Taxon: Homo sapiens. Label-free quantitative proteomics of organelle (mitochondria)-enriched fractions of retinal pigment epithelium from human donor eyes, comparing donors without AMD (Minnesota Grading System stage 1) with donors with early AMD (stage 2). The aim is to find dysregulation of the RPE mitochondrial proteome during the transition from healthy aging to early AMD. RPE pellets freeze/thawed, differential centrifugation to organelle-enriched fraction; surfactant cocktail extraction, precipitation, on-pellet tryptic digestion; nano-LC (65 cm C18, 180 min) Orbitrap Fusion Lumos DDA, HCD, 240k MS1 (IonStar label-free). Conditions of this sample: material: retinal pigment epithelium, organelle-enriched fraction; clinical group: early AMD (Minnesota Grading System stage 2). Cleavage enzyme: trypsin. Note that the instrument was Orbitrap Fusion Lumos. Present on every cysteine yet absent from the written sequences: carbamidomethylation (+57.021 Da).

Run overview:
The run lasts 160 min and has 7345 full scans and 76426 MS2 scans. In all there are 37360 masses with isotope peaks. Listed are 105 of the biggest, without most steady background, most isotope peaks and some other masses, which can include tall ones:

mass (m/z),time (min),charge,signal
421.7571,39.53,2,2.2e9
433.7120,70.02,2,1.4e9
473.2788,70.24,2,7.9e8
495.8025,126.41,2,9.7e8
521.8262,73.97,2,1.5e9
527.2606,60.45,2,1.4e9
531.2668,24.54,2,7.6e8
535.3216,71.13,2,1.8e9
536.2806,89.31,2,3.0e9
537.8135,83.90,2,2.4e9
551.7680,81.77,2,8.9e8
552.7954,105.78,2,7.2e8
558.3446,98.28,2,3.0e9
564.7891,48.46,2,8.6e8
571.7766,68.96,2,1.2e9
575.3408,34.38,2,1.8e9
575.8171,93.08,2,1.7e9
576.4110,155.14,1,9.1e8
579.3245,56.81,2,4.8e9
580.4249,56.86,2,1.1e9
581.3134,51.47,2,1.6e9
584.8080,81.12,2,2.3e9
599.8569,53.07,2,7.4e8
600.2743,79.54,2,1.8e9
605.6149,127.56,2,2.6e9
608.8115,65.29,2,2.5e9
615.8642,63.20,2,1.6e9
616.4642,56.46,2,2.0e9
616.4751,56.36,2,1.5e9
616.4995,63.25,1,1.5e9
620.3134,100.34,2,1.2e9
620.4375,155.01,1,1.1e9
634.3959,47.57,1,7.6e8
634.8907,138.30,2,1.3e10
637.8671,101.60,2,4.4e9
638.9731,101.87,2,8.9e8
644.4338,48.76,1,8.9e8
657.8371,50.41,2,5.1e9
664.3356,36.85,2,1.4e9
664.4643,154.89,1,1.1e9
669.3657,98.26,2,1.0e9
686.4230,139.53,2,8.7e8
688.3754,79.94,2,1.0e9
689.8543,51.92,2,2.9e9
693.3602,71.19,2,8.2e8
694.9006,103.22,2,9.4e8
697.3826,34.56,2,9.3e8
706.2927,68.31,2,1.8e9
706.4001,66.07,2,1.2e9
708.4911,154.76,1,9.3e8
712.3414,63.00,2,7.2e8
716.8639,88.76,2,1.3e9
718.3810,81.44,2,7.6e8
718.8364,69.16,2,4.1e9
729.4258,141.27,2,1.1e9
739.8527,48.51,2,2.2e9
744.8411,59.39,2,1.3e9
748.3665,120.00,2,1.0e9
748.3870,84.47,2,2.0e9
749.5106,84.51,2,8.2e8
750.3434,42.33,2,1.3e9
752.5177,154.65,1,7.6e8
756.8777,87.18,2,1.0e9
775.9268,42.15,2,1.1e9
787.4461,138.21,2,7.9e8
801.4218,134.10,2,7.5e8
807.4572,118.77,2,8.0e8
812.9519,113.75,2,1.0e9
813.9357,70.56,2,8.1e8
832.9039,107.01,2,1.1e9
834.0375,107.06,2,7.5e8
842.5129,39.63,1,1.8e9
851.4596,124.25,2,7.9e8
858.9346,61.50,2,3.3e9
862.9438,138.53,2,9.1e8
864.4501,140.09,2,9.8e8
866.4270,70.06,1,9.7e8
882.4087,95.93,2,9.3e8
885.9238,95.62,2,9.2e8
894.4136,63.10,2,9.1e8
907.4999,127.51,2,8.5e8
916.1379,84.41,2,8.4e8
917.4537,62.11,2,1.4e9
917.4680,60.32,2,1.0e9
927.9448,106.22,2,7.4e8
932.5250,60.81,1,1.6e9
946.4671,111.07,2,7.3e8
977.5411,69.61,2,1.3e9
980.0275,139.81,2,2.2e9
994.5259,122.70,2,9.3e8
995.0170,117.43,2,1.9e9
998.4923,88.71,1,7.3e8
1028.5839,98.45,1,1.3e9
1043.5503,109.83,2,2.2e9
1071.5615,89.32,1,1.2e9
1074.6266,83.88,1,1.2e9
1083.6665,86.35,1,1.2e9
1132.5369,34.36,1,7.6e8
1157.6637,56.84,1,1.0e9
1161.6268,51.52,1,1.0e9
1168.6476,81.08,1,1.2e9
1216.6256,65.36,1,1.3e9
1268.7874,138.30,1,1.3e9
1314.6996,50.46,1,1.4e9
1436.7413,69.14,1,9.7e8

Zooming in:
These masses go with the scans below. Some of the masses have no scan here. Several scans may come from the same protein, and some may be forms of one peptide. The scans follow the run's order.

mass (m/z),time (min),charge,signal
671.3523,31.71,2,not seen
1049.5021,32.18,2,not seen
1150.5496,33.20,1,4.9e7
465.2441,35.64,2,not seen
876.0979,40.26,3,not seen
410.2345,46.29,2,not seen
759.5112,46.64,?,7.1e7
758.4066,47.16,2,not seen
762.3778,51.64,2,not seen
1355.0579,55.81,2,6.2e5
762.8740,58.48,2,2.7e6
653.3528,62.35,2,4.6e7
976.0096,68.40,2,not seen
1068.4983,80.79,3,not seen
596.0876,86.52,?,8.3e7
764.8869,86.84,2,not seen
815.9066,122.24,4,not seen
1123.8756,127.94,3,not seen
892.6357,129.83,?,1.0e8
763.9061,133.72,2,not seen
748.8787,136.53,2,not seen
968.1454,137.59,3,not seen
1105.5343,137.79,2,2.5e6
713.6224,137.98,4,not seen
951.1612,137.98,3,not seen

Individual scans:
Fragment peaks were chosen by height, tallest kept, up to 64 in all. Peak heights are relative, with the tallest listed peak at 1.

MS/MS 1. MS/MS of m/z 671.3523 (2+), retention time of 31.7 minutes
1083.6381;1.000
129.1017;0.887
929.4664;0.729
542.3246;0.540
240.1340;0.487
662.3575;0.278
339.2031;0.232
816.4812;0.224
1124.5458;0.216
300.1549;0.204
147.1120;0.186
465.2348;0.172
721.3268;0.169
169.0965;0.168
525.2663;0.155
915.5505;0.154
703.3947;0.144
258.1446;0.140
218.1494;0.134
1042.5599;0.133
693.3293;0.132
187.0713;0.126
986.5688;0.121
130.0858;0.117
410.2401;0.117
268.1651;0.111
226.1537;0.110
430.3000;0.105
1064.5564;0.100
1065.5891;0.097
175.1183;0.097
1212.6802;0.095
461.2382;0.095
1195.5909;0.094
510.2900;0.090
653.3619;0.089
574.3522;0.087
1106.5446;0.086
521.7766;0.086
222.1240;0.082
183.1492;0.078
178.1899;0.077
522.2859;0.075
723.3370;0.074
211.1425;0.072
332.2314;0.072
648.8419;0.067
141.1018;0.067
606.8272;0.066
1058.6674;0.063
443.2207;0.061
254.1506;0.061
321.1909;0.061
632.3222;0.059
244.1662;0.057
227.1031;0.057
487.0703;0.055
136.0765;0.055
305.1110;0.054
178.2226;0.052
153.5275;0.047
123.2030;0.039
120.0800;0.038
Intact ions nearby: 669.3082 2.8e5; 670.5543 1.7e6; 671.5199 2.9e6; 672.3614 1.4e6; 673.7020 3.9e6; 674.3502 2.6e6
First choice: EGILPERAEEAK
Reliability: 0.99
Protein: Alpha-endosulfine (ENSA, O43768)
Fragment annotation:
1083.6381;1.000 = none
129.1017;0.887 = y1-H2O+
929.4664;0.729 = y8+
542.3246;0.540 = none
240.1340;0.487 = none
662.3575;0.278 = precursor-H2O++
339.2031;0.232 = none
816.4812;0.224 = none
1124.5458;0.216 = b10+
300.1549;0.204 = b3+
147.1120;0.186 = y1+
465.2348;0.172 = y8++
721.3268;0.169 = none
169.0965;0.168 = none
525.2663;0.155 = none
915.5505;0.154 = none
703.3947;0.144 = none
258.1446;0.140 = none
218.1494;0.134 = y2+
1042.5599;0.133 = y9+
693.3293;0.132 = none
187.0713;0.126 = b2+
986.5688;0.121 = none
130.0858;0.117 = y1-NH3+
410.2401;0.117 = none
268.1651;0.111 = none
226.1537;0.110 = none
430.3000;0.105 = none
1064.5564;0.100 = none
1065.5891;0.097 = none
175.1183;0.097 = none
1212.6802;0.095 = none
461.2382;0.095 = none
1195.5909;0.094 = b11+
510.2900;0.090 = b5+
653.3619;0.089 = none
574.3522;0.087 = none
1106.5446;0.086 = b10-H2O+
521.7766;0.086 = y9++
222.1240;0.082 = none
183.1492;0.078 = none
178.1899;0.077 = none
522.2859;0.075 = none
723.3370;0.074 = none
211.1425;0.072 = none
332.2314;0.072 = none
648.8419;0.067 = none
141.1018;0.067 = none
606.8272;0.066 = y11++
1058.6674;0.063 = none
443.2207;0.061 = none
254.1506;0.061 = none
321.1909;0.061 = none
632.3222;0.059 = none
244.1662;0.057 = none
227.1031;0.057 = none
487.0703;0.055 = none
136.0765;0.055 = none
305.1110;0.054 = none
178.2226;0.052 = none
153.5275;0.047 = none
123.2030;0.039 = none
120.0800;0.038 = none
Further peaks fit a co-eluting peptide: KEPAVLELEGKK (2+), giving b2+ 258.1446, y5+ 574.3522, y6+ 703.3947, y7+ 816.4812, y8+ 915.5505, y10+ 1083.6381, y11+ 1212.6802

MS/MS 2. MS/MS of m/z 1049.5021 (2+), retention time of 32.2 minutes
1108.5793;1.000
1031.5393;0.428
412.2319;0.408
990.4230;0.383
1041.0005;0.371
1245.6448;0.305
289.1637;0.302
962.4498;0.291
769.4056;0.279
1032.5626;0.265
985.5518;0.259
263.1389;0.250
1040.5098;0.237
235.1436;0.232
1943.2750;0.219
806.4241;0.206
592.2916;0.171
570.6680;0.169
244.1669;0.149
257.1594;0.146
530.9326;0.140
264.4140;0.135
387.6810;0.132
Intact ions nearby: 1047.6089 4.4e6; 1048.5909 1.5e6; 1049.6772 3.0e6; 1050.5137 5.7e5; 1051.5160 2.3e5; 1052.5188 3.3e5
First choice: YVISETCHPLEGNSVHQK
Reliability: 0.90
Protein: Isoform 3 of Microtubule-associated protein 4 (MAP4, P27816-3)
Fragment annotation:
1108.5793;1.000 = y10+
1031.5393;0.428 = none
412.2319;0.408 = y3+
990.4230;0.383 = b8+
1041.0005;0.371 = precursor-NH3++
1245.6448;0.305 = y11+
289.1637;0.302 = none
962.4498;0.291 = a8+
769.4056;0.279 = y7+
1032.5626;0.265 = none
985.5518;0.259 = none
263.1389;0.250 = b2+
1040.5098;0.237 = precursor-H2O++
235.1436;0.232 = a2+
1943.2750;0.219 = none
806.4241;0.206 = none
592.2916;0.171 = b5+
570.6680;0.169 = none
244.1669;0.149 = none
257.1594;0.146 = y2-H2O+
530.9326;0.140 = none
264.4140;0.135 = none
387.6810;0.132 = none

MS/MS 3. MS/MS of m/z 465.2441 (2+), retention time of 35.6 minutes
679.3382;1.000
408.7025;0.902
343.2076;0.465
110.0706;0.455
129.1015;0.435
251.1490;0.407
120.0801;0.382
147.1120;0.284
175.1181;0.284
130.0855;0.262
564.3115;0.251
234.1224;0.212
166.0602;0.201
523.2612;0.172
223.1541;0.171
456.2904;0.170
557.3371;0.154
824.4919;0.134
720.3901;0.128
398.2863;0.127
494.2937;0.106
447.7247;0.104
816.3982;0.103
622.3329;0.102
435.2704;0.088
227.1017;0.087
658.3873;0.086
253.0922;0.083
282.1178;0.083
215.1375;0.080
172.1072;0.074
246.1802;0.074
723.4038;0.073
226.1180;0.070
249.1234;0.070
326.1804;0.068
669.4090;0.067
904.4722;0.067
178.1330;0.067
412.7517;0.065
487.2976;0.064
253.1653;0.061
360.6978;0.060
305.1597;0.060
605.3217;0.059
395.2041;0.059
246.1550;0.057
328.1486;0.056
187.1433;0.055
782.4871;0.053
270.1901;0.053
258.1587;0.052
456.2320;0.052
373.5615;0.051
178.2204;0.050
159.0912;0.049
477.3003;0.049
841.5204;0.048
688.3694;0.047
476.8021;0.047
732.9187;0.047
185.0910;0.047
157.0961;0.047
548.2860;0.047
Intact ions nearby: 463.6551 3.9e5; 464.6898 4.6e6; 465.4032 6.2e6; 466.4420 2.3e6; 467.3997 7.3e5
First choice: LHDELFR
Reliability: 0.99
Protein: ATP-binding cassette sub-family C member 5 (ABCC5, O15440)
Fragment annotation:
679.3382;1.000 = y5+
408.7025;0.902 = y6++
343.2076;0.465 = none
110.0706;0.455 = imm H
129.1015;0.435 = none
251.1490;0.407 = b2+
120.0801;0.382 = imm F
147.1120;0.284 = none
175.1181;0.284 = y1+
130.0855;0.262 = none
564.3115;0.251 = y4+
234.1224;0.212 = none
166.0602;0.201 = none
523.2612;0.172 = none
223.1541;0.171 = a2+
456.2904;0.170 = none
557.3371;0.154 = none
824.4919;0.134 = none
720.3901;0.128 = none
398.2863;0.127 = none
494.2937;0.106 = none
447.7247;0.104 = none
816.3982;0.103 = y6+
622.3329;0.102 = none
435.2704;0.088 = y3+
227.1017;0.087 = none
658.3873;0.086 = none
253.0922;0.083 = internal HD
282.1178;0.083 = none
215.1375;0.080 = none
172.1072;0.074 = none
246.1802;0.074 = none
723.4038;0.073 = none
226.1180;0.070 = none
249.1234;0.070 = none
326.1804;0.068 = none
669.4090;0.067 = none
904.4722;0.067 = none
178.1330;0.067 = none
412.7517;0.065 = none
487.2976;0.064 = none
253.1653;0.061 = none
360.6978;0.060 = none
305.1597;0.060 = y2-NH3+
605.3217;0.059 = none
395.2041;0.059 = none
246.1550;0.057 = none
328.1486;0.056 = none
187.1433;0.055 = none
782.4871;0.053 = none
270.1901;0.053 = none
258.1587;0.052 = none
456.2320;0.052 = none
373.5615;0.051 = none
178.2204;0.050 = none
159.0912;0.049 = none
477.3003;0.049 = none
841.5204;0.048 = none
688.3694;0.047 = none
476.8021;0.047 = none
732.9187;0.047 = none
185.0910;0.047 = none
157.0961;0.047 = none
548.2860;0.047 = none
Further peaks fit a co-eluting peptide: IRKPTLDKPSPETFVK (4+), giving y1+ 147.1120, y2+ 246.1802, b2+ 270.1901, b3+ 398.2863, y4+ 494.2937, y6+ 720.3901, b7+ 824.4919, y8+ 904.4722

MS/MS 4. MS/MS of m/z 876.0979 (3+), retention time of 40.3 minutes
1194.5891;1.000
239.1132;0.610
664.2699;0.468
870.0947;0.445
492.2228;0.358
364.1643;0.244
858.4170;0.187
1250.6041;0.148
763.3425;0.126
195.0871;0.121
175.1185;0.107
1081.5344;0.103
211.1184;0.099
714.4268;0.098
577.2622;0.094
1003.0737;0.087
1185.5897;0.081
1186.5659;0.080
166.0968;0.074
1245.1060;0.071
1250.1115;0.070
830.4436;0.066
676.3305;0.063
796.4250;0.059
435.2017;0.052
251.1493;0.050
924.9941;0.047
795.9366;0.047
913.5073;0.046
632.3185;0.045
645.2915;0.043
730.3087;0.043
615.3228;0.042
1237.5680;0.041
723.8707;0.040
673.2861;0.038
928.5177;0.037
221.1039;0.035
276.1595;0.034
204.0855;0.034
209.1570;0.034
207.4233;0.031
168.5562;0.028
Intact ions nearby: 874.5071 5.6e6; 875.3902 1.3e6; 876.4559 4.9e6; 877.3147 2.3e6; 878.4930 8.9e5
First choice: HTPEGQEAADRDEVYTIPNSLKR
Reliability: 0.90
Protein: Microfibrillar-associated protein 3-like (MFAP3L, O75121)
Fragment annotation:
1194.5891;1.000 = y21++
239.1132;0.610 = b2+
664.2699;0.468 = none
870.0947;0.445 = precursor-H2O+++
492.2228;0.358 = none
364.1643;0.244 = none
858.4170;0.187 = none
1250.6041;0.148 = none
763.3425;0.126 = none
195.0871;0.121 = none
175.1185;0.107 = y1+
1081.5344;0.103 = y19++
211.1184;0.099 = a2+
714.4268;0.098 = y6+
577.2622;0.094 = none
1003.0737;0.087 = none
1185.5897;0.081 = y21-H2O++
1186.5659;0.080 = none
166.0968;0.074 = none
1245.1060;0.071 = y22++
1250.1115;0.070 = none
830.4436;0.066 = none
676.3305;0.063 = none
796.4250;0.059 = none
435.2017;0.052 = none
251.1493;0.050 = none
924.9941;0.047 = none
795.9366;0.047 = y13++
913.5073;0.046 = none
632.3185;0.045 = none
645.2915;0.043 = b12-H2O++
730.3087;0.043 = none
615.3228;0.042 = none
1237.5680;0.041 = none
723.8707;0.040 = none
673.2861;0.038 = none
928.5177;0.037 = none
221.1039;0.035 = b2-H2O+
276.1595;0.034 = none
204.0855;0.034 = none
209.1570;0.034 = none
207.4233;0.031 = none
168.5562;0.028 = none

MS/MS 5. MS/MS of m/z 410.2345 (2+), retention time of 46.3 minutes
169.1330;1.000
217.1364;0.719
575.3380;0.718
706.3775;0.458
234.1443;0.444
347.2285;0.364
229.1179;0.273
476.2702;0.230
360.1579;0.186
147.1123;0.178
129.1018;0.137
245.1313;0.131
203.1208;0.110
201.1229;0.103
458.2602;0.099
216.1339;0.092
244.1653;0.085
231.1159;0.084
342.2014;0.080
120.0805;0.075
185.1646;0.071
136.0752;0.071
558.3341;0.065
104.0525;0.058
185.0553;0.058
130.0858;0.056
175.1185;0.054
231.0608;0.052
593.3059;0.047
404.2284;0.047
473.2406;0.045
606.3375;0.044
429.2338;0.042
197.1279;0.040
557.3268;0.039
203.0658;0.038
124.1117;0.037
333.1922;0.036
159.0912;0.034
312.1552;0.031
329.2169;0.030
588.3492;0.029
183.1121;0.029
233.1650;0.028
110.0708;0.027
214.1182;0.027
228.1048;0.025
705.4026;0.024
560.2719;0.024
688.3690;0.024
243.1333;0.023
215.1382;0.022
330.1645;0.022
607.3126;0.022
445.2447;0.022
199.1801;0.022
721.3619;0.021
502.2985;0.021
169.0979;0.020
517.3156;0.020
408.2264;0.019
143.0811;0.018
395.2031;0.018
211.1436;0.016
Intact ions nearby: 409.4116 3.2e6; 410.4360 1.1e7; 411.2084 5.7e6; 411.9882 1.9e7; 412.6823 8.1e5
First choice: LMVELSK
Reliability: 0.98
Protein: T-complex protein 1 subunit epsilon (CCT5, P48643)
Fragment annotation:
169.1330;1.000 = none
217.1364;0.719 = a2+
575.3380;0.718 = y5+
706.3775;0.458 = y6+
234.1443;0.444 = y2+
347.2285;0.364 = y3+
229.1179;0.273 = internal VE
476.2702;0.230 = y4+
360.1579;0.186 = internal MVE
147.1123;0.178 = y1+
129.1018;0.137 = y1-H2O+
245.1313;0.131 = b2+
203.1208;0.110 = internal MV-CO
201.1229;0.103 = internal LS
458.2602;0.099 = y4-H2O+
216.1339;0.092 = y2-H2O+
244.1653;0.085 = none
231.1159;0.084 = internal MV
342.2014;0.080 = internal VEL
120.0805;0.075 = none
185.1646;0.071 = none
136.0752;0.071 = none
558.3341;0.065 = none
104.0525;0.058 = imm M
185.0553;0.058 = none
130.0858;0.056 = y1-NH3+
175.1185;0.054 = none
231.0608;0.052 = none
593.3059;0.047 = none
404.2284;0.047 = none
473.2406;0.045 = b4+
606.3375;0.044 = none
429.2338;0.042 = internal VELS
197.1279;0.040 = none
557.3268;0.039 = y5-H2O+
203.0658;0.038 = none
124.1117;0.037 = none
333.1922;0.036 = none
159.0912;0.034 = none
312.1552;0.031 = internal ELS-H2O
329.2169;0.030 = y3-H2O+
588.3492;0.029 = none
183.1121;0.029 = internal LS-H2O
233.1650;0.028 = none
110.0708;0.027 = none
214.1182;0.027 = none
228.1048;0.025 = none
705.4026;0.024 = none
560.2719;0.024 = none
688.3690;0.024 = y6-H2O+
243.1333;0.023 = internal EL
215.1382;0.022 = internal EL-CO
330.1645;0.022 = internal ELS
607.3126;0.022 = none
445.2447;0.022 = a4+
199.1801;0.022 = none
721.3619;0.021 = none
502.2985;0.021 = none
169.0979;0.020 = none
517.3156;0.020 = none
408.2264;0.019 = none
143.0811;0.018 = none
395.2031;0.018 = none
211.1436;0.016 = none

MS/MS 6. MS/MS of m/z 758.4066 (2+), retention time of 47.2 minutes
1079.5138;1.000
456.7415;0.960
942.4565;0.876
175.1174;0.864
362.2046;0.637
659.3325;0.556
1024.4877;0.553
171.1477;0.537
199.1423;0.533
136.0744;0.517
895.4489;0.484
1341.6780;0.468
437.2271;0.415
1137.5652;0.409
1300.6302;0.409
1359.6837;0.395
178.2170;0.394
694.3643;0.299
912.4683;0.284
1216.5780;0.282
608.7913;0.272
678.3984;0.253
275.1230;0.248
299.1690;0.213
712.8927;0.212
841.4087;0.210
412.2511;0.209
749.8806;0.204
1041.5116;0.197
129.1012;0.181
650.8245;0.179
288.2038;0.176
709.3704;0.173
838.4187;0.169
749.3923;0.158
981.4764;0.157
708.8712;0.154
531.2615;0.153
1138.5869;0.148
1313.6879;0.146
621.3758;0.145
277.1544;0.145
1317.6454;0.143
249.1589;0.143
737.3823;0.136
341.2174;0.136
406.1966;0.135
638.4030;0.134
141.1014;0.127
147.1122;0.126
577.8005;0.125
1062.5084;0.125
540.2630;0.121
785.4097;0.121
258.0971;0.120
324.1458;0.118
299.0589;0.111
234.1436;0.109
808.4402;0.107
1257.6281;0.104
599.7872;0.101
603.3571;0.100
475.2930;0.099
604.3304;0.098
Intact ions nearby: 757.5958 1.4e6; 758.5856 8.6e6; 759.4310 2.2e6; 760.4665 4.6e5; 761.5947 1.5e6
First choice: VVYLEGCGPPLRR
Reliability: 0.99
Protein: Tetraspanin-10 (TSPAN10, Q9H1Z9)
Fragment annotation:
1079.5138;1.000 = none
456.7415;0.960 = y8++
942.4565;0.876 = none
175.1174;0.864 = y1+
362.2046;0.637 = b3+
659.3325;0.556 = y11++
1024.4877;0.553 = y9-NH3+
171.1477;0.537 = a2+
199.1423;0.533 = b2+
136.0744;0.517 = imm Y
895.4489;0.484 = y8-NH3+
1341.6780;0.468 = b12+
437.2271;0.415 = none
1137.5652;0.409 = y10-NH3+
1300.6302;0.409 = y11-NH3+
1359.6837;0.395 = none
178.2170;0.394 = none
694.3643;0.299 = none
912.4683;0.284 = y8+
1216.5780;0.282 = none
608.7913;0.272 = none
678.3984;0.253 = y6-NH3+
275.1230;0.248 = none
299.1690;0.213 = none
712.8927;0.212 = none
841.4087;0.210 = none
412.2511;0.209 = none
749.8806;0.204 = precursor-NH3++
1041.5116;0.197 = y9+
129.1012;0.181 = none
650.8245;0.179 = y11-NH3++
288.2038;0.176 = none
709.3704;0.173 = y12++ 13C
838.4187;0.169 = y7-NH3+
749.3923;0.158 = precursor-H2O++
981.4764;0.157 = none
708.8712;0.154 = y12++
531.2615;0.153 = none
1138.5869;0.148 = none
1313.6879;0.146 = a12+
621.3758;0.145 = y5-NH3+
277.1544;0.145 = internal YL
1317.6454;0.143 = y11+
249.1589;0.143 = internal YL-CO
737.3823;0.136 = none
341.2174;0.136 = none
406.1966;0.135 = internal YLE
638.4030;0.134 = y5+
141.1014;0.127 = none
147.1122;0.126 = none
577.8005;0.125 = y10++
1062.5084;0.125 = none
540.2630;0.121 = none
785.4097;0.121 = none
258.0971;0.120 = none
324.1458;0.118 = none
299.0589;0.111 = none
234.1436;0.109 = none
808.4402;0.107 = none
1257.6281;0.104 = none
599.7872;0.101 = none
603.3571;0.100 = none
475.2930;0.099 = b4+
604.3304;0.098 = b5+

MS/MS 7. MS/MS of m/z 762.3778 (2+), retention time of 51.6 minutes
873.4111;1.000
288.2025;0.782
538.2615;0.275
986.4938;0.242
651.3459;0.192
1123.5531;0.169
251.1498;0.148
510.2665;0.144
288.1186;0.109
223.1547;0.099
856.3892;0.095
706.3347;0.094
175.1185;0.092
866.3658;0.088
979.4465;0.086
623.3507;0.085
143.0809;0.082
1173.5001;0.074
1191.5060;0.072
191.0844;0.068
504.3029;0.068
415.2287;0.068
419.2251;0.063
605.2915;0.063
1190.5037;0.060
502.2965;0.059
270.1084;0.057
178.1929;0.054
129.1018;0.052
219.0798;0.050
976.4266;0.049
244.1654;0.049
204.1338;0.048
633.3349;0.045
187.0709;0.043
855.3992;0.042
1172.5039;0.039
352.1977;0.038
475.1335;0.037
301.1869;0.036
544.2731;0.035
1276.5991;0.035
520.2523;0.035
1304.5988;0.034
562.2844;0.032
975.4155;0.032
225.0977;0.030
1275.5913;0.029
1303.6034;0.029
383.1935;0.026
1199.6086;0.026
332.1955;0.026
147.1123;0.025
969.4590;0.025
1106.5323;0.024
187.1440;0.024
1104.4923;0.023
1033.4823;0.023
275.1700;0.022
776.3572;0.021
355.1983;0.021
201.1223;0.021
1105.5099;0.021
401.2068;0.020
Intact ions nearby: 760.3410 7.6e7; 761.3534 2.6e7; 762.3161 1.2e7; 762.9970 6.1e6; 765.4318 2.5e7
First choice: GETIHIPTMENGPK
Reliability: 0.99
Protein: Branched-chain-amino-acid aminotransferase, cytosolic (BCAT1, P54687)
Fragment annotation:
873.4111;1.000 = y8+
288.2025;0.782 = none
538.2615;0.275 = b5+
986.4938;0.242 = y9+
651.3459;0.192 = b6+
1123.5531;0.169 = y10+
251.1498;0.148 = internal IH
510.2665;0.144 = a5+
288.1186;0.109 = b3+
223.1547;0.099 = internal IH-CO
856.3892;0.095 = y8-NH3+
706.3347;0.094 = none
175.1185;0.092 = none
866.3658;0.088 = none
979.4465;0.086 = none
623.3507;0.085 = a6+
143.0809;0.082 = none
1173.5001;0.074 = none
1191.5060;0.072 = none
191.0844;0.068 = none
504.3029;0.068 = none
415.2287;0.068 = y4+
419.2251;0.063 = none
605.2915;0.063 = none
1190.5037;0.060 = none
502.2965;0.059 = none
270.1084;0.057 = b3-H2O+
178.1929;0.054 = none
129.1018;0.052 = y1-H2O+
219.0798;0.050 = none
976.4266;0.049 = none
244.1654;0.049 = y2+
204.1338;0.048 = none
633.3349;0.045 = b6-H2O+
187.0709;0.043 = b2+
855.3992;0.042 = y8-H2O+
1172.5039;0.039 = none
352.1977;0.038 = internal TIH
475.1335;0.037 = none
301.1869;0.036 = y3+
544.2731;0.035 = y5+
1276.5991;0.035 = none
520.2523;0.035 = b5-H2O+
1304.5988;0.034 = none
562.2844;0.032 = y10++
975.4155;0.032 = none
225.0977;0.030 = none
1275.5913;0.029 = none
1303.6034;0.029 = none
383.1935;0.026 = b4-H2O+
1199.6086;0.026 = none
332.1955;0.026 = none
147.1123;0.025 = y1+
969.4590;0.025 = none
1106.5323;0.024 = y10-NH3+
187.1440;0.024 = none
1104.4923;0.023 = none
1033.4823;0.023 = none
275.1700;0.022 = none
776.3572;0.021 = y7+
355.1983;0.021 = none
201.1223;0.021 = none
1105.5099;0.021 = none
401.2068;0.020 = b4+

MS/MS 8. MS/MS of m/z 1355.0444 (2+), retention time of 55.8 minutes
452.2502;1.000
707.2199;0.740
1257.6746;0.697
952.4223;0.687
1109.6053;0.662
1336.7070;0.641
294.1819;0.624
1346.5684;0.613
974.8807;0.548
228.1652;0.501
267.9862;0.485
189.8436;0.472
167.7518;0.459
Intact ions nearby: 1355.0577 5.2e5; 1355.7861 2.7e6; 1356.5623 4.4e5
First choice: (+42.01)-MDCSNGCSAECTGEGGSKEVVGTFK
Reliability: 0.60
Protein: a variant or close relative of Branched-chain-amino-acid aminotransferase, cytosolic (BCAT1, P54687), if the peptide is right
Fragment annotation:
452.2502;1.000 = y4+
707.2199;0.740 = b6+
1257.6746;0.697 = none
952.4223;0.687 = none
1109.6053;0.662 = none
1336.7070;0.641 = none
294.1819;0.624 = y2+
1346.5684;0.613 = none
974.8807;0.548 = none
228.1652;0.501 = none
267.9862;0.485 = none
189.8436;0.472 = none
167.7518;0.459 = none

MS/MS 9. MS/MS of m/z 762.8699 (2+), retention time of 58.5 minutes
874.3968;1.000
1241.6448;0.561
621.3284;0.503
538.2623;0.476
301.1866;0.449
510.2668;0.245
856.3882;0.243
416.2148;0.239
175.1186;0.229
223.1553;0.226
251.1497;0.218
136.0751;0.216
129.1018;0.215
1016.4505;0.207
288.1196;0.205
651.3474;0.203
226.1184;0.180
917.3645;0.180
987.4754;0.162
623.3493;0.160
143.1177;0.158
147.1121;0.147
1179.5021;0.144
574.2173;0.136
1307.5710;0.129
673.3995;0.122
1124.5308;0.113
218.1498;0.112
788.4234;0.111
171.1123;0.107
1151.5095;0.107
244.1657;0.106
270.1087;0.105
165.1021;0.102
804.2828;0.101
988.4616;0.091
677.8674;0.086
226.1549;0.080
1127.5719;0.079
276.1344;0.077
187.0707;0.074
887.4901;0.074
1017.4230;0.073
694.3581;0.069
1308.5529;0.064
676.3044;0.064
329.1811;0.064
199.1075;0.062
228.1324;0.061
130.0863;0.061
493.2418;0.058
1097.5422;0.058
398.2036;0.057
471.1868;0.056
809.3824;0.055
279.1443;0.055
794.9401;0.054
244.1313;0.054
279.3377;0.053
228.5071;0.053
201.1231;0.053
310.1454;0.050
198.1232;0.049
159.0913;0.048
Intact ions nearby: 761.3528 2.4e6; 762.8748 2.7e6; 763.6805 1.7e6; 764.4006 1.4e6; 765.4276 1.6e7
Compared with scan 7, this peptide measures about 0.98 Da heavier. Shared peaks include scan 7's b2+, b3+, b5+, b6+, y1+, y2+ and y3+. Shifted by that mass: scan 7's y4+ to 416.2148, y8+ to 874.3968, y9+ to 987.4754, y10+ to 1124.5308.
First choice: GETIHIPTMEN(+0.98)GPK
Reliability: 0.99
Protein: Branched-chain-amino-acid aminotransferase, cytosolic (BCAT1, P54687)
Fragment annotation:
874.3968;1.000 = y8+
1241.6448;0.561 = none
621.3284;0.503 = none
538.2623;0.476 = b5+
301.1866;0.449 = y3+
510.2668;0.245 = a5+
856.3882;0.243 = y8-H2O+
416.2148;0.239 = y4+
175.1186;0.229 = none
223.1553;0.226 = none
251.1497;0.218 = none
136.0751;0.216 = none
129.1018;0.215 = y1-H2O+
1016.4505;0.207 = none
288.1196;0.205 = b3+
651.3474;0.203 = b6+
226.1184;0.180 = none
917.3645;0.180 = none
987.4754;0.162 = y9+
623.3493;0.160 = a6+
143.1177;0.158 = none
147.1121;0.147 = y1+
1179.5021;0.144 = none
574.2173;0.136 = internal PTMEN(+0.98)
1307.5710;0.129 = none
673.3995;0.122 = none
1124.5308;0.113 = y10+
218.1498;0.112 = none
788.4234;0.111 = none
171.1123;0.107 = none
1151.5095;0.107 = none
244.1657;0.106 = y2+
270.1087;0.105 = b3-H2O+
165.1021;0.102 = none
804.2828;0.101 = none
988.4616;0.091 = none
677.8674;0.086 = none
226.1549;0.080 = y2-H2O+
1127.5719;0.079 = none
276.1344;0.077 = none
187.0707;0.074 = b2+
887.4901;0.074 = none
1017.4230;0.073 = none
694.3581;0.069 = none
1308.5529;0.064 = none
676.3044;0.064 = y6+
329.1811;0.064 = none
199.1075;0.062 = none
228.1324;0.061 = none
130.0863;0.061 = y1-NH3+
493.2418;0.058 = none
1097.5422;0.058 = none
398.2036;0.057 = y4-H2O+
471.1868;0.056 = none
809.3824;0.055 = none
279.1443;0.055 = none
794.9401;0.054 = none
244.1313;0.054 = none
279.3377;0.053 = none
228.5071;0.053 = none
201.1231;0.053 = none
310.1454;0.050 = none
198.1232;0.049 = none
159.0913;0.048 = none

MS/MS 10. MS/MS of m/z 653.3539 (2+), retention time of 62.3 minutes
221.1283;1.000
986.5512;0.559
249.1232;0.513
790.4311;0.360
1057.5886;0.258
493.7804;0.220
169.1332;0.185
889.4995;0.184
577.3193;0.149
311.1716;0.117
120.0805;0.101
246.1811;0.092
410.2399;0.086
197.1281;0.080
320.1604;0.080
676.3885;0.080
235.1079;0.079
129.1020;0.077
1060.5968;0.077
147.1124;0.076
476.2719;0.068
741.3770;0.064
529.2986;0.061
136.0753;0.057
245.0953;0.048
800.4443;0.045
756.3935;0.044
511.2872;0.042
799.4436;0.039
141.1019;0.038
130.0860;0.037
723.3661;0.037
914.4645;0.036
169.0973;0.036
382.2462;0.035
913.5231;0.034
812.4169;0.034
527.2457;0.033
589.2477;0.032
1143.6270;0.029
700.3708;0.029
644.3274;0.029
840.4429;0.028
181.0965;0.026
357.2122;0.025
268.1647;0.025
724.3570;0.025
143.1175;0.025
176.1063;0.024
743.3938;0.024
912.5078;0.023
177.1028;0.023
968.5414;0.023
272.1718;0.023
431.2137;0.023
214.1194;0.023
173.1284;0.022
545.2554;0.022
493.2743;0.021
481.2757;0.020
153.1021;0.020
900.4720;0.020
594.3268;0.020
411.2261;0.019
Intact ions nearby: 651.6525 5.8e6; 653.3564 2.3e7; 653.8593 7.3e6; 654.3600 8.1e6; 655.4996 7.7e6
First choice: no reliable match

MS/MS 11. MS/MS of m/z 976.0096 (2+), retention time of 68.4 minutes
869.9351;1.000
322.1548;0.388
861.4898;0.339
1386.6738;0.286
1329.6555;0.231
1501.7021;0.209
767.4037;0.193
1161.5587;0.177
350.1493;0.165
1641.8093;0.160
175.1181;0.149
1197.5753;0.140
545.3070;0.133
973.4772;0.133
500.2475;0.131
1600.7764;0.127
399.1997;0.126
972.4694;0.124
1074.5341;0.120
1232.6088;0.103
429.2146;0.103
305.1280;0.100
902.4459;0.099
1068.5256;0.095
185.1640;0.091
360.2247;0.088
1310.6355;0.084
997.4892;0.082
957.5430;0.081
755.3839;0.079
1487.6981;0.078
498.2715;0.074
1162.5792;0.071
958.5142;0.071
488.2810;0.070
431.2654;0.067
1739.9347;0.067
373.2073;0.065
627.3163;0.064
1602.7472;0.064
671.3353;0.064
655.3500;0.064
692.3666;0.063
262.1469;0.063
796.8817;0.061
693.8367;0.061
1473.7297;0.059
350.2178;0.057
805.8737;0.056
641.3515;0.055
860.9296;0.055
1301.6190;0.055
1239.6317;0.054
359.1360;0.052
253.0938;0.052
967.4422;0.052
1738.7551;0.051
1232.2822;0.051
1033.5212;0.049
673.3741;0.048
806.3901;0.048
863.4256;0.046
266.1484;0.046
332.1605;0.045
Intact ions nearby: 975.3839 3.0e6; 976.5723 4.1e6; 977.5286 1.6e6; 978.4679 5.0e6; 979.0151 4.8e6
First choice: VLPPAYLEATEPAVTHDK
Reliability: 0.99
Protein: Microfibrillar-associated protein 3-like (MFAP3L, O75121)
Fragment annotation:
869.9351;1.000 = y16++
322.1548;0.388 = none
861.4898;0.339 = none
1386.6738;0.286 = none
1329.6555;0.231 = none
1501.7021;0.209 = none
767.4037;0.193 = y7+
1161.5587;0.177 = none
350.1493;0.165 = none
1641.8093;0.160 = y15+
175.1181;0.149 = none
1197.5753;0.140 = y11+
545.3070;0.133 = none
973.4772;0.133 = none
500.2475;0.131 = y4+
1600.7764;0.127 = none
399.1997;0.126 = y3+
972.4694;0.124 = none
1074.5341;0.120 = none
1232.6088;0.103 = none
429.2146;0.103 = internal PPAY
305.1280;0.100 = none
902.4459;0.099 = none
1068.5256;0.095 = y10+
185.1640;0.091 = a2+
360.2247;0.088 = none
1310.6355;0.084 = y12+
997.4892;0.082 = y9+
957.5430;0.081 = none
755.3839;0.079 = none
1487.6981;0.078 = none
498.2715;0.074 = none
1162.5792;0.071 = none
958.5142;0.071 = none
488.2810;0.070 = none
431.2654;0.067 = none
1739.9347;0.067 = none
373.2073;0.065 = none
627.3163;0.064 = none
1602.7472;0.064 = none
671.3353;0.064 = internal PPAYLE
655.3500;0.064 = none
692.3666;0.063 = none
262.1469;0.063 = none
796.8817;0.061 = none
693.8367;0.061 = none
1473.7297;0.059 = y13+
350.2178;0.057 = none
805.8737;0.056 = none
641.3515;0.055 = none
860.9296;0.055 = y16-H2O++
1301.6190;0.055 = none
1239.6317;0.054 = none
359.1360;0.052 = none
253.0938;0.052 = none
967.4422;0.052 = none
1738.7551;0.051 = none
1232.2822;0.051 = none
1033.5212;0.049 = none
673.3741;0.048 = none
806.3901;0.048 = none
863.4256;0.046 = none
266.1484;0.046 = internal PPA
332.1605;0.045 = internal PAY
Further peaks fit a co-eluting peptide: WYVDGPASTAFQEHVSR (2+), giving y1+ 175.1181, b2+ 350.1493, y5+ 627.3163, y6+ 755.3839, y7+ 902.4459, y8+ 973.4772, y9+ 1074.5341, y10+ 1161.5587, y11+ 1232.6088, y12+ 1329.6555, y13+ 1386.6738, y14+ 1501.7021, y15+ 1600.7764

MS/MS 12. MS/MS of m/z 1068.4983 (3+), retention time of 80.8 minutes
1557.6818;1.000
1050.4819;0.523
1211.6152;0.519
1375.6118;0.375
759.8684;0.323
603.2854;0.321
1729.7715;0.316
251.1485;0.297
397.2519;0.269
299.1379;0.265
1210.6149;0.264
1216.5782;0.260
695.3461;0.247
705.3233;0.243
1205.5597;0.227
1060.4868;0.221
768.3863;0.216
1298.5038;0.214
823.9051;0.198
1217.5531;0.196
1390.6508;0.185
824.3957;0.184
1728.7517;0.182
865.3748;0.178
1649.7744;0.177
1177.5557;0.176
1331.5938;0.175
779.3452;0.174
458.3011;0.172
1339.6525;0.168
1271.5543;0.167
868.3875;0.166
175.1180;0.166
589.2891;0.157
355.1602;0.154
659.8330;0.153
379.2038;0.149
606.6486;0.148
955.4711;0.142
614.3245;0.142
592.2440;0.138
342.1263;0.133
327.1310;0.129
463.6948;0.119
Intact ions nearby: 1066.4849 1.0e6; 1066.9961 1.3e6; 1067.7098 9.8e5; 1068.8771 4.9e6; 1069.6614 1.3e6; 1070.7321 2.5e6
First choice: YYQHLYSIHLAEQPEDCTMQLADHIK
Reliability: 0.90
Protein: Dynactin subunit 1 (DCTN1, Q14203)
Fragment annotation:
1557.6818;1.000 = y13+
1050.4819;0.523 = b8-H2O+
1211.6152;0.519 = none
1375.6118;0.375 = none
759.8684;0.323 = b12++
603.2854;0.321 = b9++
1729.7715;0.316 = none
251.1485;0.297 = internal HL
397.2519;0.269 = y3+
299.1379;0.265 = a2+
1210.6149;0.264 = none
1216.5782;0.260 = y10+
695.3461;0.247 = b11++
705.3233;0.243 = b5+
1205.5597;0.227 = b9+
1060.4868;0.221 = none
768.3863;0.216 = none
1298.5038;0.214 = none
823.9051;0.198 = b13++
1217.5531;0.196 = none
1390.6508;0.185 = none
824.3957;0.184 = none
1728.7517;0.182 = none
865.3748;0.178 = none
1649.7744;0.177 = none
1177.5557;0.176 = none
1331.5938;0.175 = y11+
779.3452;0.174 = y13++
458.3011;0.172 = none
1339.6525;0.168 = none
1271.5543;0.167 = none
868.3875;0.166 = b6+
175.1180;0.166 = none
589.2891;0.157 = none
355.1602;0.154 = internal EQP
659.8330;0.153 = b10++
379.2038;0.149 = internal QHL
606.6486;0.148 = none
955.4711;0.142 = none
614.3245;0.142 = none
592.2440;0.138 = b4+
342.1263;0.133 = internal PED
327.1310;0.129 = b2+
463.6948;0.119 = none

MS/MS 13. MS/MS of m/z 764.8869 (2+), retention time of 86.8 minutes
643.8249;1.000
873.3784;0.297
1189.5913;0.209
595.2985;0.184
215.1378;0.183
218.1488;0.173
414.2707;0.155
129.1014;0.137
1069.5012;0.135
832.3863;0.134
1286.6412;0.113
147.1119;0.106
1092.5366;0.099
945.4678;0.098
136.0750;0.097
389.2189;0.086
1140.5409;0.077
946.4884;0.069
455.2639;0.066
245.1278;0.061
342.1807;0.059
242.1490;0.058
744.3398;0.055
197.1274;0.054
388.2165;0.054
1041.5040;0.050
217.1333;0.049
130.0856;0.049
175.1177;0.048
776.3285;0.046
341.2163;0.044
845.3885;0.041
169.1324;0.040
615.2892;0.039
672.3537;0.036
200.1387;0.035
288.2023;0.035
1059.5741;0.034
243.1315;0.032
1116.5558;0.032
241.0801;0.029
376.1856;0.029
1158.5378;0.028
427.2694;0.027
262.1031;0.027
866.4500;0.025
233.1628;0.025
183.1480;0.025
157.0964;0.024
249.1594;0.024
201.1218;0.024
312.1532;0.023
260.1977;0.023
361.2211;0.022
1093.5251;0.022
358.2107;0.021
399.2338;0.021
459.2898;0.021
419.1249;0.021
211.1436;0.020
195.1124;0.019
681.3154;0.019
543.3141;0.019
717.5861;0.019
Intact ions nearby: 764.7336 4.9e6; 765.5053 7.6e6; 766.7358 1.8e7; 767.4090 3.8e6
First choice: EIPPFICEEPVAK
Reliability: 0.99
Protein: Isoform 3 of Microtubule-associated protein 4 (MAP4, P27816-3)
Fragment annotation:
643.8249;1.000 = y11++
873.3784;0.297 = none
1189.5913;0.209 = y10+
595.2985;0.184 = y10++
215.1378;0.183 = a2+
218.1488;0.173 = y2+
414.2707;0.155 = y4+
129.1014;0.137 = y1-H2O+
1069.5012;0.135 = none
832.3863;0.134 = y7+
1286.6412;0.113 = y11+
147.1119;0.106 = y1+
1092.5366;0.099 = y9+
945.4678;0.098 = y8+
136.0750;0.097 = none
389.2189;0.086 = none
1140.5409;0.077 = none
946.4884;0.069 = none
455.2639;0.066 = internal IPPF
245.1278;0.061 = internal PF
342.1807;0.059 = internal PPF
242.1490;0.058 = none
744.3398;0.055 = internal PPFICE
197.1274;0.054 = internal PV
388.2165;0.054 = none
1041.5040;0.050 = none
217.1333;0.049 = internal PF-CO
130.0856;0.049 = y1-NH3+
175.1177;0.048 = none
776.3285;0.046 = internal PFICEE
341.2163;0.044 = none
845.3885;0.041 = none
169.1324;0.040 = internal PV-CO
615.2892;0.039 = none
672.3537;0.036 = y6+
200.1387;0.035 = y2-H2O+
288.2023;0.035 = none
1059.5741;0.034 = none
243.1315;0.032 = b2+
1116.5558;0.032 = none
241.0801;0.029 = none
376.1856;0.029 = none
1158.5378;0.028 = none
427.2694;0.027 = none
262.1031;0.027 = none
866.4500;0.025 = none
233.1628;0.025 = none
183.1480;0.025 = internal IP-CO
157.0964;0.024 = none
249.1594;0.024 = none
201.1218;0.024 = y2-NH3+
312.1532;0.023 = none
260.1977;0.023 = none
361.2211;0.022 = none
1093.5251;0.022 = none
358.2107;0.021 = internal PFI
399.2338;0.021 = none
459.2898;0.021 = none
419.1249;0.021 = internal CEE
211.1436;0.020 = internal IP
195.1124;0.019 = internal PP
681.3154;0.019 = none
543.3141;0.019 = y5+
717.5861;0.019 = none

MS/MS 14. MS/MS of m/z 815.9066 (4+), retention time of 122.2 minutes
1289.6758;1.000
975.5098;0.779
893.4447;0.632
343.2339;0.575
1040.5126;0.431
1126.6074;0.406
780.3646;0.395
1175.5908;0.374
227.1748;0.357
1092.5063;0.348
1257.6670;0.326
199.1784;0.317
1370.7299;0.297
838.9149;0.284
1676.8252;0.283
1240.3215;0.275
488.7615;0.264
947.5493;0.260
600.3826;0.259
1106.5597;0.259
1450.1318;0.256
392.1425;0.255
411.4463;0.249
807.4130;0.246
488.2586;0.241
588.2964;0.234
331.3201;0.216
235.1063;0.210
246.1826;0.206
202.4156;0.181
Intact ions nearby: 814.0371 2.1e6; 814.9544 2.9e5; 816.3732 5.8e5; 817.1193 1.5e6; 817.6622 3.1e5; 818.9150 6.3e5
First choice: GETHQGIGLFPSNFVTADLTAEPEMIKTEK
Reliability: 0.60
Protein: Signal transducing adapter molecule 1 (STAM, Q92783), if the peptide is right
Fragment annotation:
1289.6758;1.000 = none
975.5098;0.779 = y8+
893.4447;0.632 = b9+
343.2339;0.575 = internal IKT
1040.5126;0.431 = b10+
1126.6074;0.406 = none
780.3646;0.395 = b8+
1175.5908;0.374 = y10+
227.1748;0.357 = none
1092.5063;0.348 = none
1257.6670;0.326 = none
199.1784;0.317 = none
1370.7299;0.297 = none
838.9149;0.284 = y15++
1676.8252;0.283 = y15+
1240.3215;0.275 = none
488.7615;0.264 = y8++ 13C
947.5493;0.260 = none
600.3826;0.259 = none
1106.5597;0.259 = none
1450.1318;0.256 = none
392.1425;0.255 = none
411.4463;0.249 = none
807.4130;0.246 = none
488.2586;0.241 = y8++
588.2964;0.234 = y10++
331.3201;0.216 = none
235.1063;0.210 = none
246.1826;0.206 = none
202.4156;0.181 = none

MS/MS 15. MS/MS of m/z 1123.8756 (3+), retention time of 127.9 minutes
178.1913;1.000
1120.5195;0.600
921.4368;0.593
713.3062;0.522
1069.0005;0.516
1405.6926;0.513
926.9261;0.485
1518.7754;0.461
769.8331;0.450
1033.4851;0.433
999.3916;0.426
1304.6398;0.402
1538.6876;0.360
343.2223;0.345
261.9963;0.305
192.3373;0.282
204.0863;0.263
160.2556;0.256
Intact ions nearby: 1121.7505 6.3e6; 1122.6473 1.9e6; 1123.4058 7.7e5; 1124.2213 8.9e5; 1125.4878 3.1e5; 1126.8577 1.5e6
First choice: EALPGPHYYTWGDHGGIITAIAQGMETNELK
Reliability: 0.60
Protein: Sortilin-related receptor (SORL1, Q92673), if the peptide is right
Fragment annotation:
178.1913;1.000 = none
1120.5195;0.600 = y10+
921.4368;0.593 = y8+
713.3062;0.522 = none
1069.0005;0.516 = b20++
1405.6926;0.513 = y13+
926.9261;0.485 = none
1518.7754;0.461 = y14+
769.8331;0.450 = none
1033.4851;0.433 = b19++
999.3916;0.426 = none
1304.6398;0.402 = y12+
1538.6876;0.360 = none
343.2223;0.345 = none
261.9963;0.305 = none
192.3373;0.282 = none
204.0863;0.263 = none
160.2556;0.256 = none

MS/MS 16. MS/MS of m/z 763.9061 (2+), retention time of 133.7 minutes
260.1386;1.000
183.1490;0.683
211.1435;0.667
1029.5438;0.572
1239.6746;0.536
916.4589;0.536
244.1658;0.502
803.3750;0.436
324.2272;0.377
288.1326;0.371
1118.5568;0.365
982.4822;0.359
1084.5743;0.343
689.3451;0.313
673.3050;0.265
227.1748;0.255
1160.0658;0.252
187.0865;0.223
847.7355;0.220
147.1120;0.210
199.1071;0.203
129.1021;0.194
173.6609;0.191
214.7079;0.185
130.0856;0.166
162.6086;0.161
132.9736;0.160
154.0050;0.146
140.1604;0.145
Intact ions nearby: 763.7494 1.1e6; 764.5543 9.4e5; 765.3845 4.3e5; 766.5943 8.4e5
First choice: TWPLILDTDDLPK
Reliability: 0.99
Protein: Disco-interacting protein 2 homolog C (DIP2C, Q9Y2E4)
Fragment annotation:
260.1386;1.000 = a2+
183.1490;0.683 = internal PL-CO
211.1435;0.667 = internal PL
1029.5438;0.572 = y9+
1239.6746;0.536 = y11+
916.4589;0.536 = y8+
244.1658;0.502 = y2+
803.3750;0.436 = y7+
324.2272;0.377 = internal PLI
288.1326;0.371 = b2+
1118.5568;0.365 = none
982.4822;0.359 = none
1084.5743;0.343 = none
689.3451;0.313 = none
673.3050;0.265 = none
227.1748;0.255 = internal LI
1160.0658;0.252 = none
187.0865;0.223 = none
847.7355;0.220 = none
147.1120;0.210 = y1+
199.1071;0.203 = none
129.1021;0.194 = y1-H2O+
173.6609;0.191 = none
214.7079;0.185 = none
130.0856;0.166 = y1-NH3+
162.6086;0.161 = none
132.9736;0.160 = none
154.0050;0.146 = none
140.1604;0.145 = none

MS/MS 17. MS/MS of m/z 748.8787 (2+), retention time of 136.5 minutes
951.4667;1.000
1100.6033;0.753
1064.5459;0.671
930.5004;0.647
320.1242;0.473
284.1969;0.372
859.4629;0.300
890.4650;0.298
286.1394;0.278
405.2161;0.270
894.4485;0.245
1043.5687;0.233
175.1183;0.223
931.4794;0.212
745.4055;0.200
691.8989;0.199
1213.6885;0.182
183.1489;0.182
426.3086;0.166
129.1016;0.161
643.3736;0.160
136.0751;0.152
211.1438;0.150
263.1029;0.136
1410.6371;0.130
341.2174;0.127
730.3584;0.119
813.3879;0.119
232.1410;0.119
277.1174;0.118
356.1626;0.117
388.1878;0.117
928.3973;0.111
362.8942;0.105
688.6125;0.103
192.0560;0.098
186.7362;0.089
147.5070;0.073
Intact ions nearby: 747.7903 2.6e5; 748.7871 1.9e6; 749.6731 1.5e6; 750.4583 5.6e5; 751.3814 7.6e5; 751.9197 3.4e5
First choice: FDGLLGFPGGFVDR
Reliability: 0.90
Protein: Tudor-interacting repair regulator protein (NUDT16L1, Q9BRJ7)
Fragment annotation:
951.4667;1.000 = y9+
1100.6033;0.753 = none
1064.5459;0.671 = y10+
930.5004;0.647 = none
320.1242;0.473 = b3+
284.1969;0.372 = internal GLL
859.4629;0.300 = none
890.4650;0.298 = none
286.1394;0.278 = internal DGL
405.2161;0.270 = none
894.4485;0.245 = y8+
1043.5687;0.233 = none
175.1183;0.223 = y1+
931.4794;0.212 = none
745.4055;0.200 = none
691.8989;0.199 = none
1213.6885;0.182 = none
183.1489;0.182 = none
426.3086;0.166 = none
129.1016;0.161 = none
643.3736;0.160 = none
136.0751;0.152 = none
211.1438;0.150 = none
263.1029;0.136 = b2+
1410.6371;0.130 = none
341.2174;0.127 = internal GLLG
730.3584;0.119 = y7-NH3+
813.3879;0.119 = none
232.1410;0.119 = none
277.1174;0.118 = none
356.1626;0.117 = none
388.1878;0.117 = none
928.3973;0.111 = none
362.8942;0.105 = none
688.6125;0.103 = none
192.0560;0.098 = none
186.7362;0.089 = none
147.5070;0.073 = none

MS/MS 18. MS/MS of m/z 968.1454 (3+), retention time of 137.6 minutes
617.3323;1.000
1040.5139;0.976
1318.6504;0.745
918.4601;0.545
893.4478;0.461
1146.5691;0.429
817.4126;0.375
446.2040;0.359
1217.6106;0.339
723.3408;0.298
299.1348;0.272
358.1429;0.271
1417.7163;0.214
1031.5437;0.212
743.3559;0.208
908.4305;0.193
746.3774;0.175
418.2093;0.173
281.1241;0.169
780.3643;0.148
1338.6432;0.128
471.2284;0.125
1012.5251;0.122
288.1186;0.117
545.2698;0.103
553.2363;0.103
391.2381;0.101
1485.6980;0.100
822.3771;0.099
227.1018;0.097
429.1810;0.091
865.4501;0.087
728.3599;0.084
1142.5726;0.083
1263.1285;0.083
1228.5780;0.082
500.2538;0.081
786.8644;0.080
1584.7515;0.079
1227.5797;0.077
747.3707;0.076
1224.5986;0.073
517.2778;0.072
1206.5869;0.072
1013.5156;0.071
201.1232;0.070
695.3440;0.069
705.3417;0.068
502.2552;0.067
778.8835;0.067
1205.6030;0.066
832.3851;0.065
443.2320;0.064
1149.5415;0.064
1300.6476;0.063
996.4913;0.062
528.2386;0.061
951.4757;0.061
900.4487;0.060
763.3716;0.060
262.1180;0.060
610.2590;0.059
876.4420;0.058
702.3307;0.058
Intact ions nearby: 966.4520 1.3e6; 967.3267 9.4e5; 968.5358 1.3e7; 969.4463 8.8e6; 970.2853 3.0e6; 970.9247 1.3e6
First choice: GETHQGIGLFPSNFVTADLTAEPEMIK
Reliability: 0.99
Protein: Signal transducing adapter molecule 1 (STAM, Q92783)
Fragment annotation:
617.3323;1.000 = y5+
1040.5139;0.976 = b10+
1318.6504;0.745 = y12+
918.4601;0.545 = y8+
893.4478;0.461 = b9+
1146.5691;0.429 = y10+
817.4126;0.375 = y7+
446.2040;0.359 = internal FPSN
1217.6106;0.339 = y11+
723.3408;0.298 = b7+
299.1348;0.272 = internal PSN
358.1429;0.271 = internal PEM
1417.7163;0.214 = y13+
1031.5437;0.212 = y9+
743.3559;0.208 = b14++
908.4305;0.193 = none
746.3774;0.175 = y6+
418.2093;0.173 = none
281.1241;0.169 = internal PSN-H2O
780.3643;0.148 = b8+
1338.6432;0.128 = b13+
471.2284;0.125 = internal PEMI
1012.5251;0.122 = a10+
288.1186;0.117 = b3+
545.2698;0.103 = internal PSNFV
553.2363;0.103 = b5+
391.2381;0.101 = y3+
1485.6980;0.100 = b14+
822.3771;0.099 = none
227.1018;0.097 = internal EP
429.1810;0.091 = none
865.4501;0.087 = a9+
728.3599;0.084 = y6-H2O+
1142.5726;0.083 = none
1263.1285;0.083 = none
1228.5780;0.082 = none
500.2538;0.081 = none
786.8644;0.080 = none
1584.7515;0.079 = none
1227.5797;0.077 = none
747.3707;0.076 = none
1224.5986;0.073 = b12+
517.2778;0.072 = none
1206.5869;0.072 = b12-H2O+
1013.5156;0.071 = none
201.1232;0.070 = internal VT
695.3440;0.069 = a7+
705.3417;0.068 = none
502.2552;0.067 = none
778.8835;0.067 = none
1205.6030;0.066 = none
832.3851;0.065 = none
443.2320;0.064 = none
1149.5415;0.064 = none
1300.6476;0.063 = y12-H2O+
996.4913;0.062 = y18-H2O++
528.2386;0.061 = none
951.4757;0.061 = none
900.4487;0.060 = y8-H2O+
763.3716;0.060 = none
262.1180;0.060 = internal NF
610.2590;0.059 = b6+
876.4420;0.058 = none
702.3307;0.058 = none

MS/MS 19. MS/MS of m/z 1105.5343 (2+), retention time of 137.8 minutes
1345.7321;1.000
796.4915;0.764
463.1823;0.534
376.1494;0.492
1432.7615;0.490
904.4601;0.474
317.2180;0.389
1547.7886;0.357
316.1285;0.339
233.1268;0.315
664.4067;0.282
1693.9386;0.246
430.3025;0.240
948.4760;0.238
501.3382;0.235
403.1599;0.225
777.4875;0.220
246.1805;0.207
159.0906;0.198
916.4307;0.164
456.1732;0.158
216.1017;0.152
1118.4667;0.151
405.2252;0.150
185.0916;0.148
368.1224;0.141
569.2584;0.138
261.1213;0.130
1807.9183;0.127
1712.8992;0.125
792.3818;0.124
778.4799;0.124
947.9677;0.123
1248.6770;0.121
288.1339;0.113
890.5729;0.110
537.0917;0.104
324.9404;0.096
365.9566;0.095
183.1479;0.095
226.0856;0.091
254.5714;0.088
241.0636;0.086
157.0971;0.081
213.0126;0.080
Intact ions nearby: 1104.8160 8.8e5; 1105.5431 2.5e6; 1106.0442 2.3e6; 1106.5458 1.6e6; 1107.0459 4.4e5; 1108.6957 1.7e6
First choice: no reliable match

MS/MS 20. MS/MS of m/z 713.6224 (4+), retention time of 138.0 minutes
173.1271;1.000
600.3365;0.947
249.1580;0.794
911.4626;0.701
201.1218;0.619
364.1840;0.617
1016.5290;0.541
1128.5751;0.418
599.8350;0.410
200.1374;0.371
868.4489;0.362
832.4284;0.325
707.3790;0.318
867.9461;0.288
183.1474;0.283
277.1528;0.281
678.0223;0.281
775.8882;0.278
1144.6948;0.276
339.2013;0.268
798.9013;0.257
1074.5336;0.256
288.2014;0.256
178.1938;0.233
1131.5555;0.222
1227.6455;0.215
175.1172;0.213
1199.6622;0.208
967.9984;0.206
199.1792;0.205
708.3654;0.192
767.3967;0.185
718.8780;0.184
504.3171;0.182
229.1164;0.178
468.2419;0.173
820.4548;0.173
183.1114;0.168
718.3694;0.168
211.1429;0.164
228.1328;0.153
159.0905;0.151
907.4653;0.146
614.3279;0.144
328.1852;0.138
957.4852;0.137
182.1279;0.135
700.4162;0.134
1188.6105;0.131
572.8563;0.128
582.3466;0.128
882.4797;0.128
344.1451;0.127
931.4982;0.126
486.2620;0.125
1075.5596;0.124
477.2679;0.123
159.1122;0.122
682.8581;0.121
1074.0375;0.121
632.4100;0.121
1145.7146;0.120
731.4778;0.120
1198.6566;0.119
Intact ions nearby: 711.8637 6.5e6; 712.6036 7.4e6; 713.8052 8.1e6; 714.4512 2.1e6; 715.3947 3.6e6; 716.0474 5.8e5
First choice: SIYILDDPLSALDAHVGNHIFNSAIR
Reliability: 0.99
Protein: ATP-binding cassette sub-family C member 5 (ABCC5, O15440)
Fragment annotation:
173.1271;1.000 = a2+
600.3365;0.947 = none
249.1580;0.794 = internal IY-CO
911.4626;0.701 = y17++
201.1218;0.619 = b2+
364.1840;0.617 = b3+
1016.5290;0.541 = y19++
1128.5751;0.418 = y10+
599.8350;0.410 = none
200.1374;0.371 = none
868.4489;0.362 = y16++ 13C
832.4284;0.325 = y15++
707.3790;0.318 = y6+
867.9461;0.288 = y16++
183.1474;0.283 = internal PL-CO
277.1528;0.281 = internal IY
678.0223;0.281 = y19+++
775.8882;0.278 = y14++
1144.6948;0.276 = none
339.2013;0.268 = none
798.9013;0.257 = none
1074.5336;0.256 = y20++ 13C
288.2014;0.256 = y2+
178.1938;0.233 = none
1131.5555;0.222 = y21++
1227.6455;0.215 = y11+
175.1172;0.213 = y1+
1199.6622;0.208 = none
967.9984;0.206 = y18++
199.1792;0.205 = none
708.3654;0.192 = none
767.3967;0.185 = none
718.8780;0.184 = none
504.3171;0.182 = none
229.1164;0.178 = internal LD
468.2419;0.173 = none
820.4548;0.173 = y7+
183.1114;0.168 = b2-H2O+
718.3694;0.168 = y13++
211.1429;0.164 = internal PL
228.1328;0.153 = none
159.0905;0.151 = none
907.4653;0.146 = none
614.3279;0.144 = y11++
328.1852;0.138 = none
957.4852;0.137 = none
182.1279;0.135 = none
700.4162;0.134 = none
1188.6105;0.131 = b11+
572.8563;0.128 = none
582.3466;0.128 = none
882.4797;0.128 = none
344.1451;0.127 = internal LDD
931.4982;0.126 = none
486.2620;0.125 = none
1075.5596;0.124 = none
477.2679;0.123 = b4+
159.1122;0.122 = none
682.8581;0.121 = y12++
1074.0375;0.121 = y20++
632.4100;0.121 = none
1145.7146;0.120 = none
731.4778;0.120 = none
1198.6566;0.119 = none

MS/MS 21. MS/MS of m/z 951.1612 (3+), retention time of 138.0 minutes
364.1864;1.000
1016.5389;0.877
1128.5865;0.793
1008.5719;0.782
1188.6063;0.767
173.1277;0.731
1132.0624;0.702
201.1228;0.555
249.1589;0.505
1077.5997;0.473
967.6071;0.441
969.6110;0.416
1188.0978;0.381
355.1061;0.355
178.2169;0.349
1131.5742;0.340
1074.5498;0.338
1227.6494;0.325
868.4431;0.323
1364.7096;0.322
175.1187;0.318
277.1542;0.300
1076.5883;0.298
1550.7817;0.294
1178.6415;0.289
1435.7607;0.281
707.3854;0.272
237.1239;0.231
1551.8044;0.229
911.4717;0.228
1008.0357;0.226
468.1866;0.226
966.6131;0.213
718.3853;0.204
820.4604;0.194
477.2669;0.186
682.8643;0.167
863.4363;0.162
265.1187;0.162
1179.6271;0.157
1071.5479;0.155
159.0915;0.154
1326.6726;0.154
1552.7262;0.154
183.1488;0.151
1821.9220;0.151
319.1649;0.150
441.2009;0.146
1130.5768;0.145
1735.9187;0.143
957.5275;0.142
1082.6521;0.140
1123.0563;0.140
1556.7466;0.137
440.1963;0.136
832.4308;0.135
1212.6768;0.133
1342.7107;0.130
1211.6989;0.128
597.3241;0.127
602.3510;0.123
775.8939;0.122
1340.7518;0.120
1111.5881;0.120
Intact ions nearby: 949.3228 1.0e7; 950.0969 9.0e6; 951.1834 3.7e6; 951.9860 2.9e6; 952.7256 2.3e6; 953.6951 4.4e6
Same neutral mass as scan 20, at another charge and at about the same time. The peaks in common include that scan's y11+, y12++, y13++, y14++, y15++, y17++, y19++ and y21++.
First choice: SIYILDDPLSALDAHVGNHIFNSAIR
Reliability: 0.99
Protein: ATP-binding cassette sub-family C member 5 (ABCC5, O15440)
Fragment annotation:
364.1864;1.000 = b3+
1016.5389;0.877 = y19++
1128.5865;0.793 = y10+
1008.5719;0.782 = none
1188.6063;0.767 = b11+
173.1277;0.731 = a2+
1132.0624;0.702 = none
201.1228;0.555 = b2+
249.1589;0.505 = internal IY-CO
1077.5997;0.473 = none
967.6071;0.441 = none
969.6110;0.416 = none
1188.0978;0.381 = y22++
355.1061;0.355 = none
178.2169;0.349 = none
1131.5742;0.340 = y21++
1074.5498;0.338 = none
1227.6494;0.325 = y11+
868.4431;0.323 = none
1364.7096;0.322 = y12+
175.1187;0.318 = y1+
277.1542;0.300 = internal IY
1076.5883;0.298 = none
1550.7817;0.294 = y14+
1178.6415;0.289 = none
1435.7607;0.281 = y13+
707.3854;0.272 = y6+
237.1239;0.231 = none
1551.8044;0.229 = none
911.4717;0.228 = y17++
1008.0357;0.226 = y19-NH3++
468.1866;0.226 = none
966.6131;0.213 = none
718.3853;0.204 = y13++
820.4604;0.194 = y7+
477.2669;0.186 = b4+
682.8643;0.167 = y12++
863.4363;0.162 = none
265.1187;0.162 = none
1179.6271;0.157 = none
1071.5479;0.155 = none
159.0915;0.154 = none
1326.6726;0.154 = none
1552.7262;0.154 = none
183.1488;0.151 = none
1821.9220;0.151 = y17+
319.1649;0.150 = none
441.2009;0.146 = internal LDDP
1130.5768;0.145 = none
1735.9187;0.143 = none
957.5275;0.142 = y8+
1082.6521;0.140 = none
1123.0563;0.140 = y21-NH3++
1556.7466;0.137 = none
440.1963;0.136 = none
832.4308;0.135 = y15++
1212.6768;0.133 = none
1342.7107;0.130 = none
1211.6989;0.128 = none
597.3241;0.127 = internal PLSALD
602.3510;0.123 = none
775.8939;0.122 = y14++
1340.7518;0.120 = none
1111.5881;0.120 = none

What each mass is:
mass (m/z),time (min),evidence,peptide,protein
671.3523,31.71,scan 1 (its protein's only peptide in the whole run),EGILPERAEEAK,ENSA (rests on one peptide)
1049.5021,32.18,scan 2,YVISETCHPLEGNSVHQK,MAP4
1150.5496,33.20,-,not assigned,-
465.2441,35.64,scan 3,LHDELFR,ABCC5
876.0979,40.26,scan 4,HTPEGQEAADRDEVYTIPNSLKR,MFAP3L
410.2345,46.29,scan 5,LMVELSK,CCT5
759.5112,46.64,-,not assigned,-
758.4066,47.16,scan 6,VVYLEGCGPPLRR,TSPAN10
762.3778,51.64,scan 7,GETIHIPTMENGPK,BCAT1
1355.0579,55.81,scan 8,(+42.01)-MDCSNGCSAECTGEGGSKEVVGTFK (uncertain),"a variant or close relative of BCAT1, if the peptide is right"
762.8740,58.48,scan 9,GETIHIPTMEN(+0.98)GPK,BCAT1
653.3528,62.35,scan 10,not assigned,-
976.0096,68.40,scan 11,VLPPAYLEATEPAVTHDK,MFAP3L
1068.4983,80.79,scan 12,YYQHLYSIHLAEQPEDCTMQLADHIK,DCTN1
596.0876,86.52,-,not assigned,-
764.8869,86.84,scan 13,EIPPFICEEPVAK,MAP4
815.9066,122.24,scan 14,GETHQGIGLFPSNFVTADLTAEPEMIKTEK (uncertain),"STAM, if the peptide is right"
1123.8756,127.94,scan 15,EALPGPHYYTWGDHGGIITAIAQGMETNELK (uncertain),"SORL1, if the peptide is right"
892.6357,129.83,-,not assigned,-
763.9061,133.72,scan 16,TWPLILDTDDLPK,DIP2C
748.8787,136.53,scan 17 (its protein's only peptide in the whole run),FDGLLGFPGGFVDR,NUDT16L1 (rests on one peptide)
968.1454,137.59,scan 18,GETHQGIGLFPSNFVTADLTAEPEMIK,STAM
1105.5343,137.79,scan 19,not assigned,-
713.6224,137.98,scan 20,SIYILDDPLSALDAHVGNHIFNSAIR,ABCC5
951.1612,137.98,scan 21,SIYILDDPLSALDAHVGNHIFNSAIR,ABCC5

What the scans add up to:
- Scans 2 and 13: 2 peptides of Isoform 3 of Microtubule-associated protein 4 (MAP4, P27816-3). These scans cover residues 108-125 and 381-393 of its 539 residues.
- Scans 3, 20 and 21: 2 peptides of ATP-binding cassette sub-family C member 5 (ABCC5, O15440). These scans cover residues 704-729 and 947-953 of its 1437 residues.
- Scans 4 and 11: 2 peptides of Microfibrillar-associated protein 3-like (MFAP3L, O75121). These scans cover residues 273-295 and 382-399 of its 409 residues.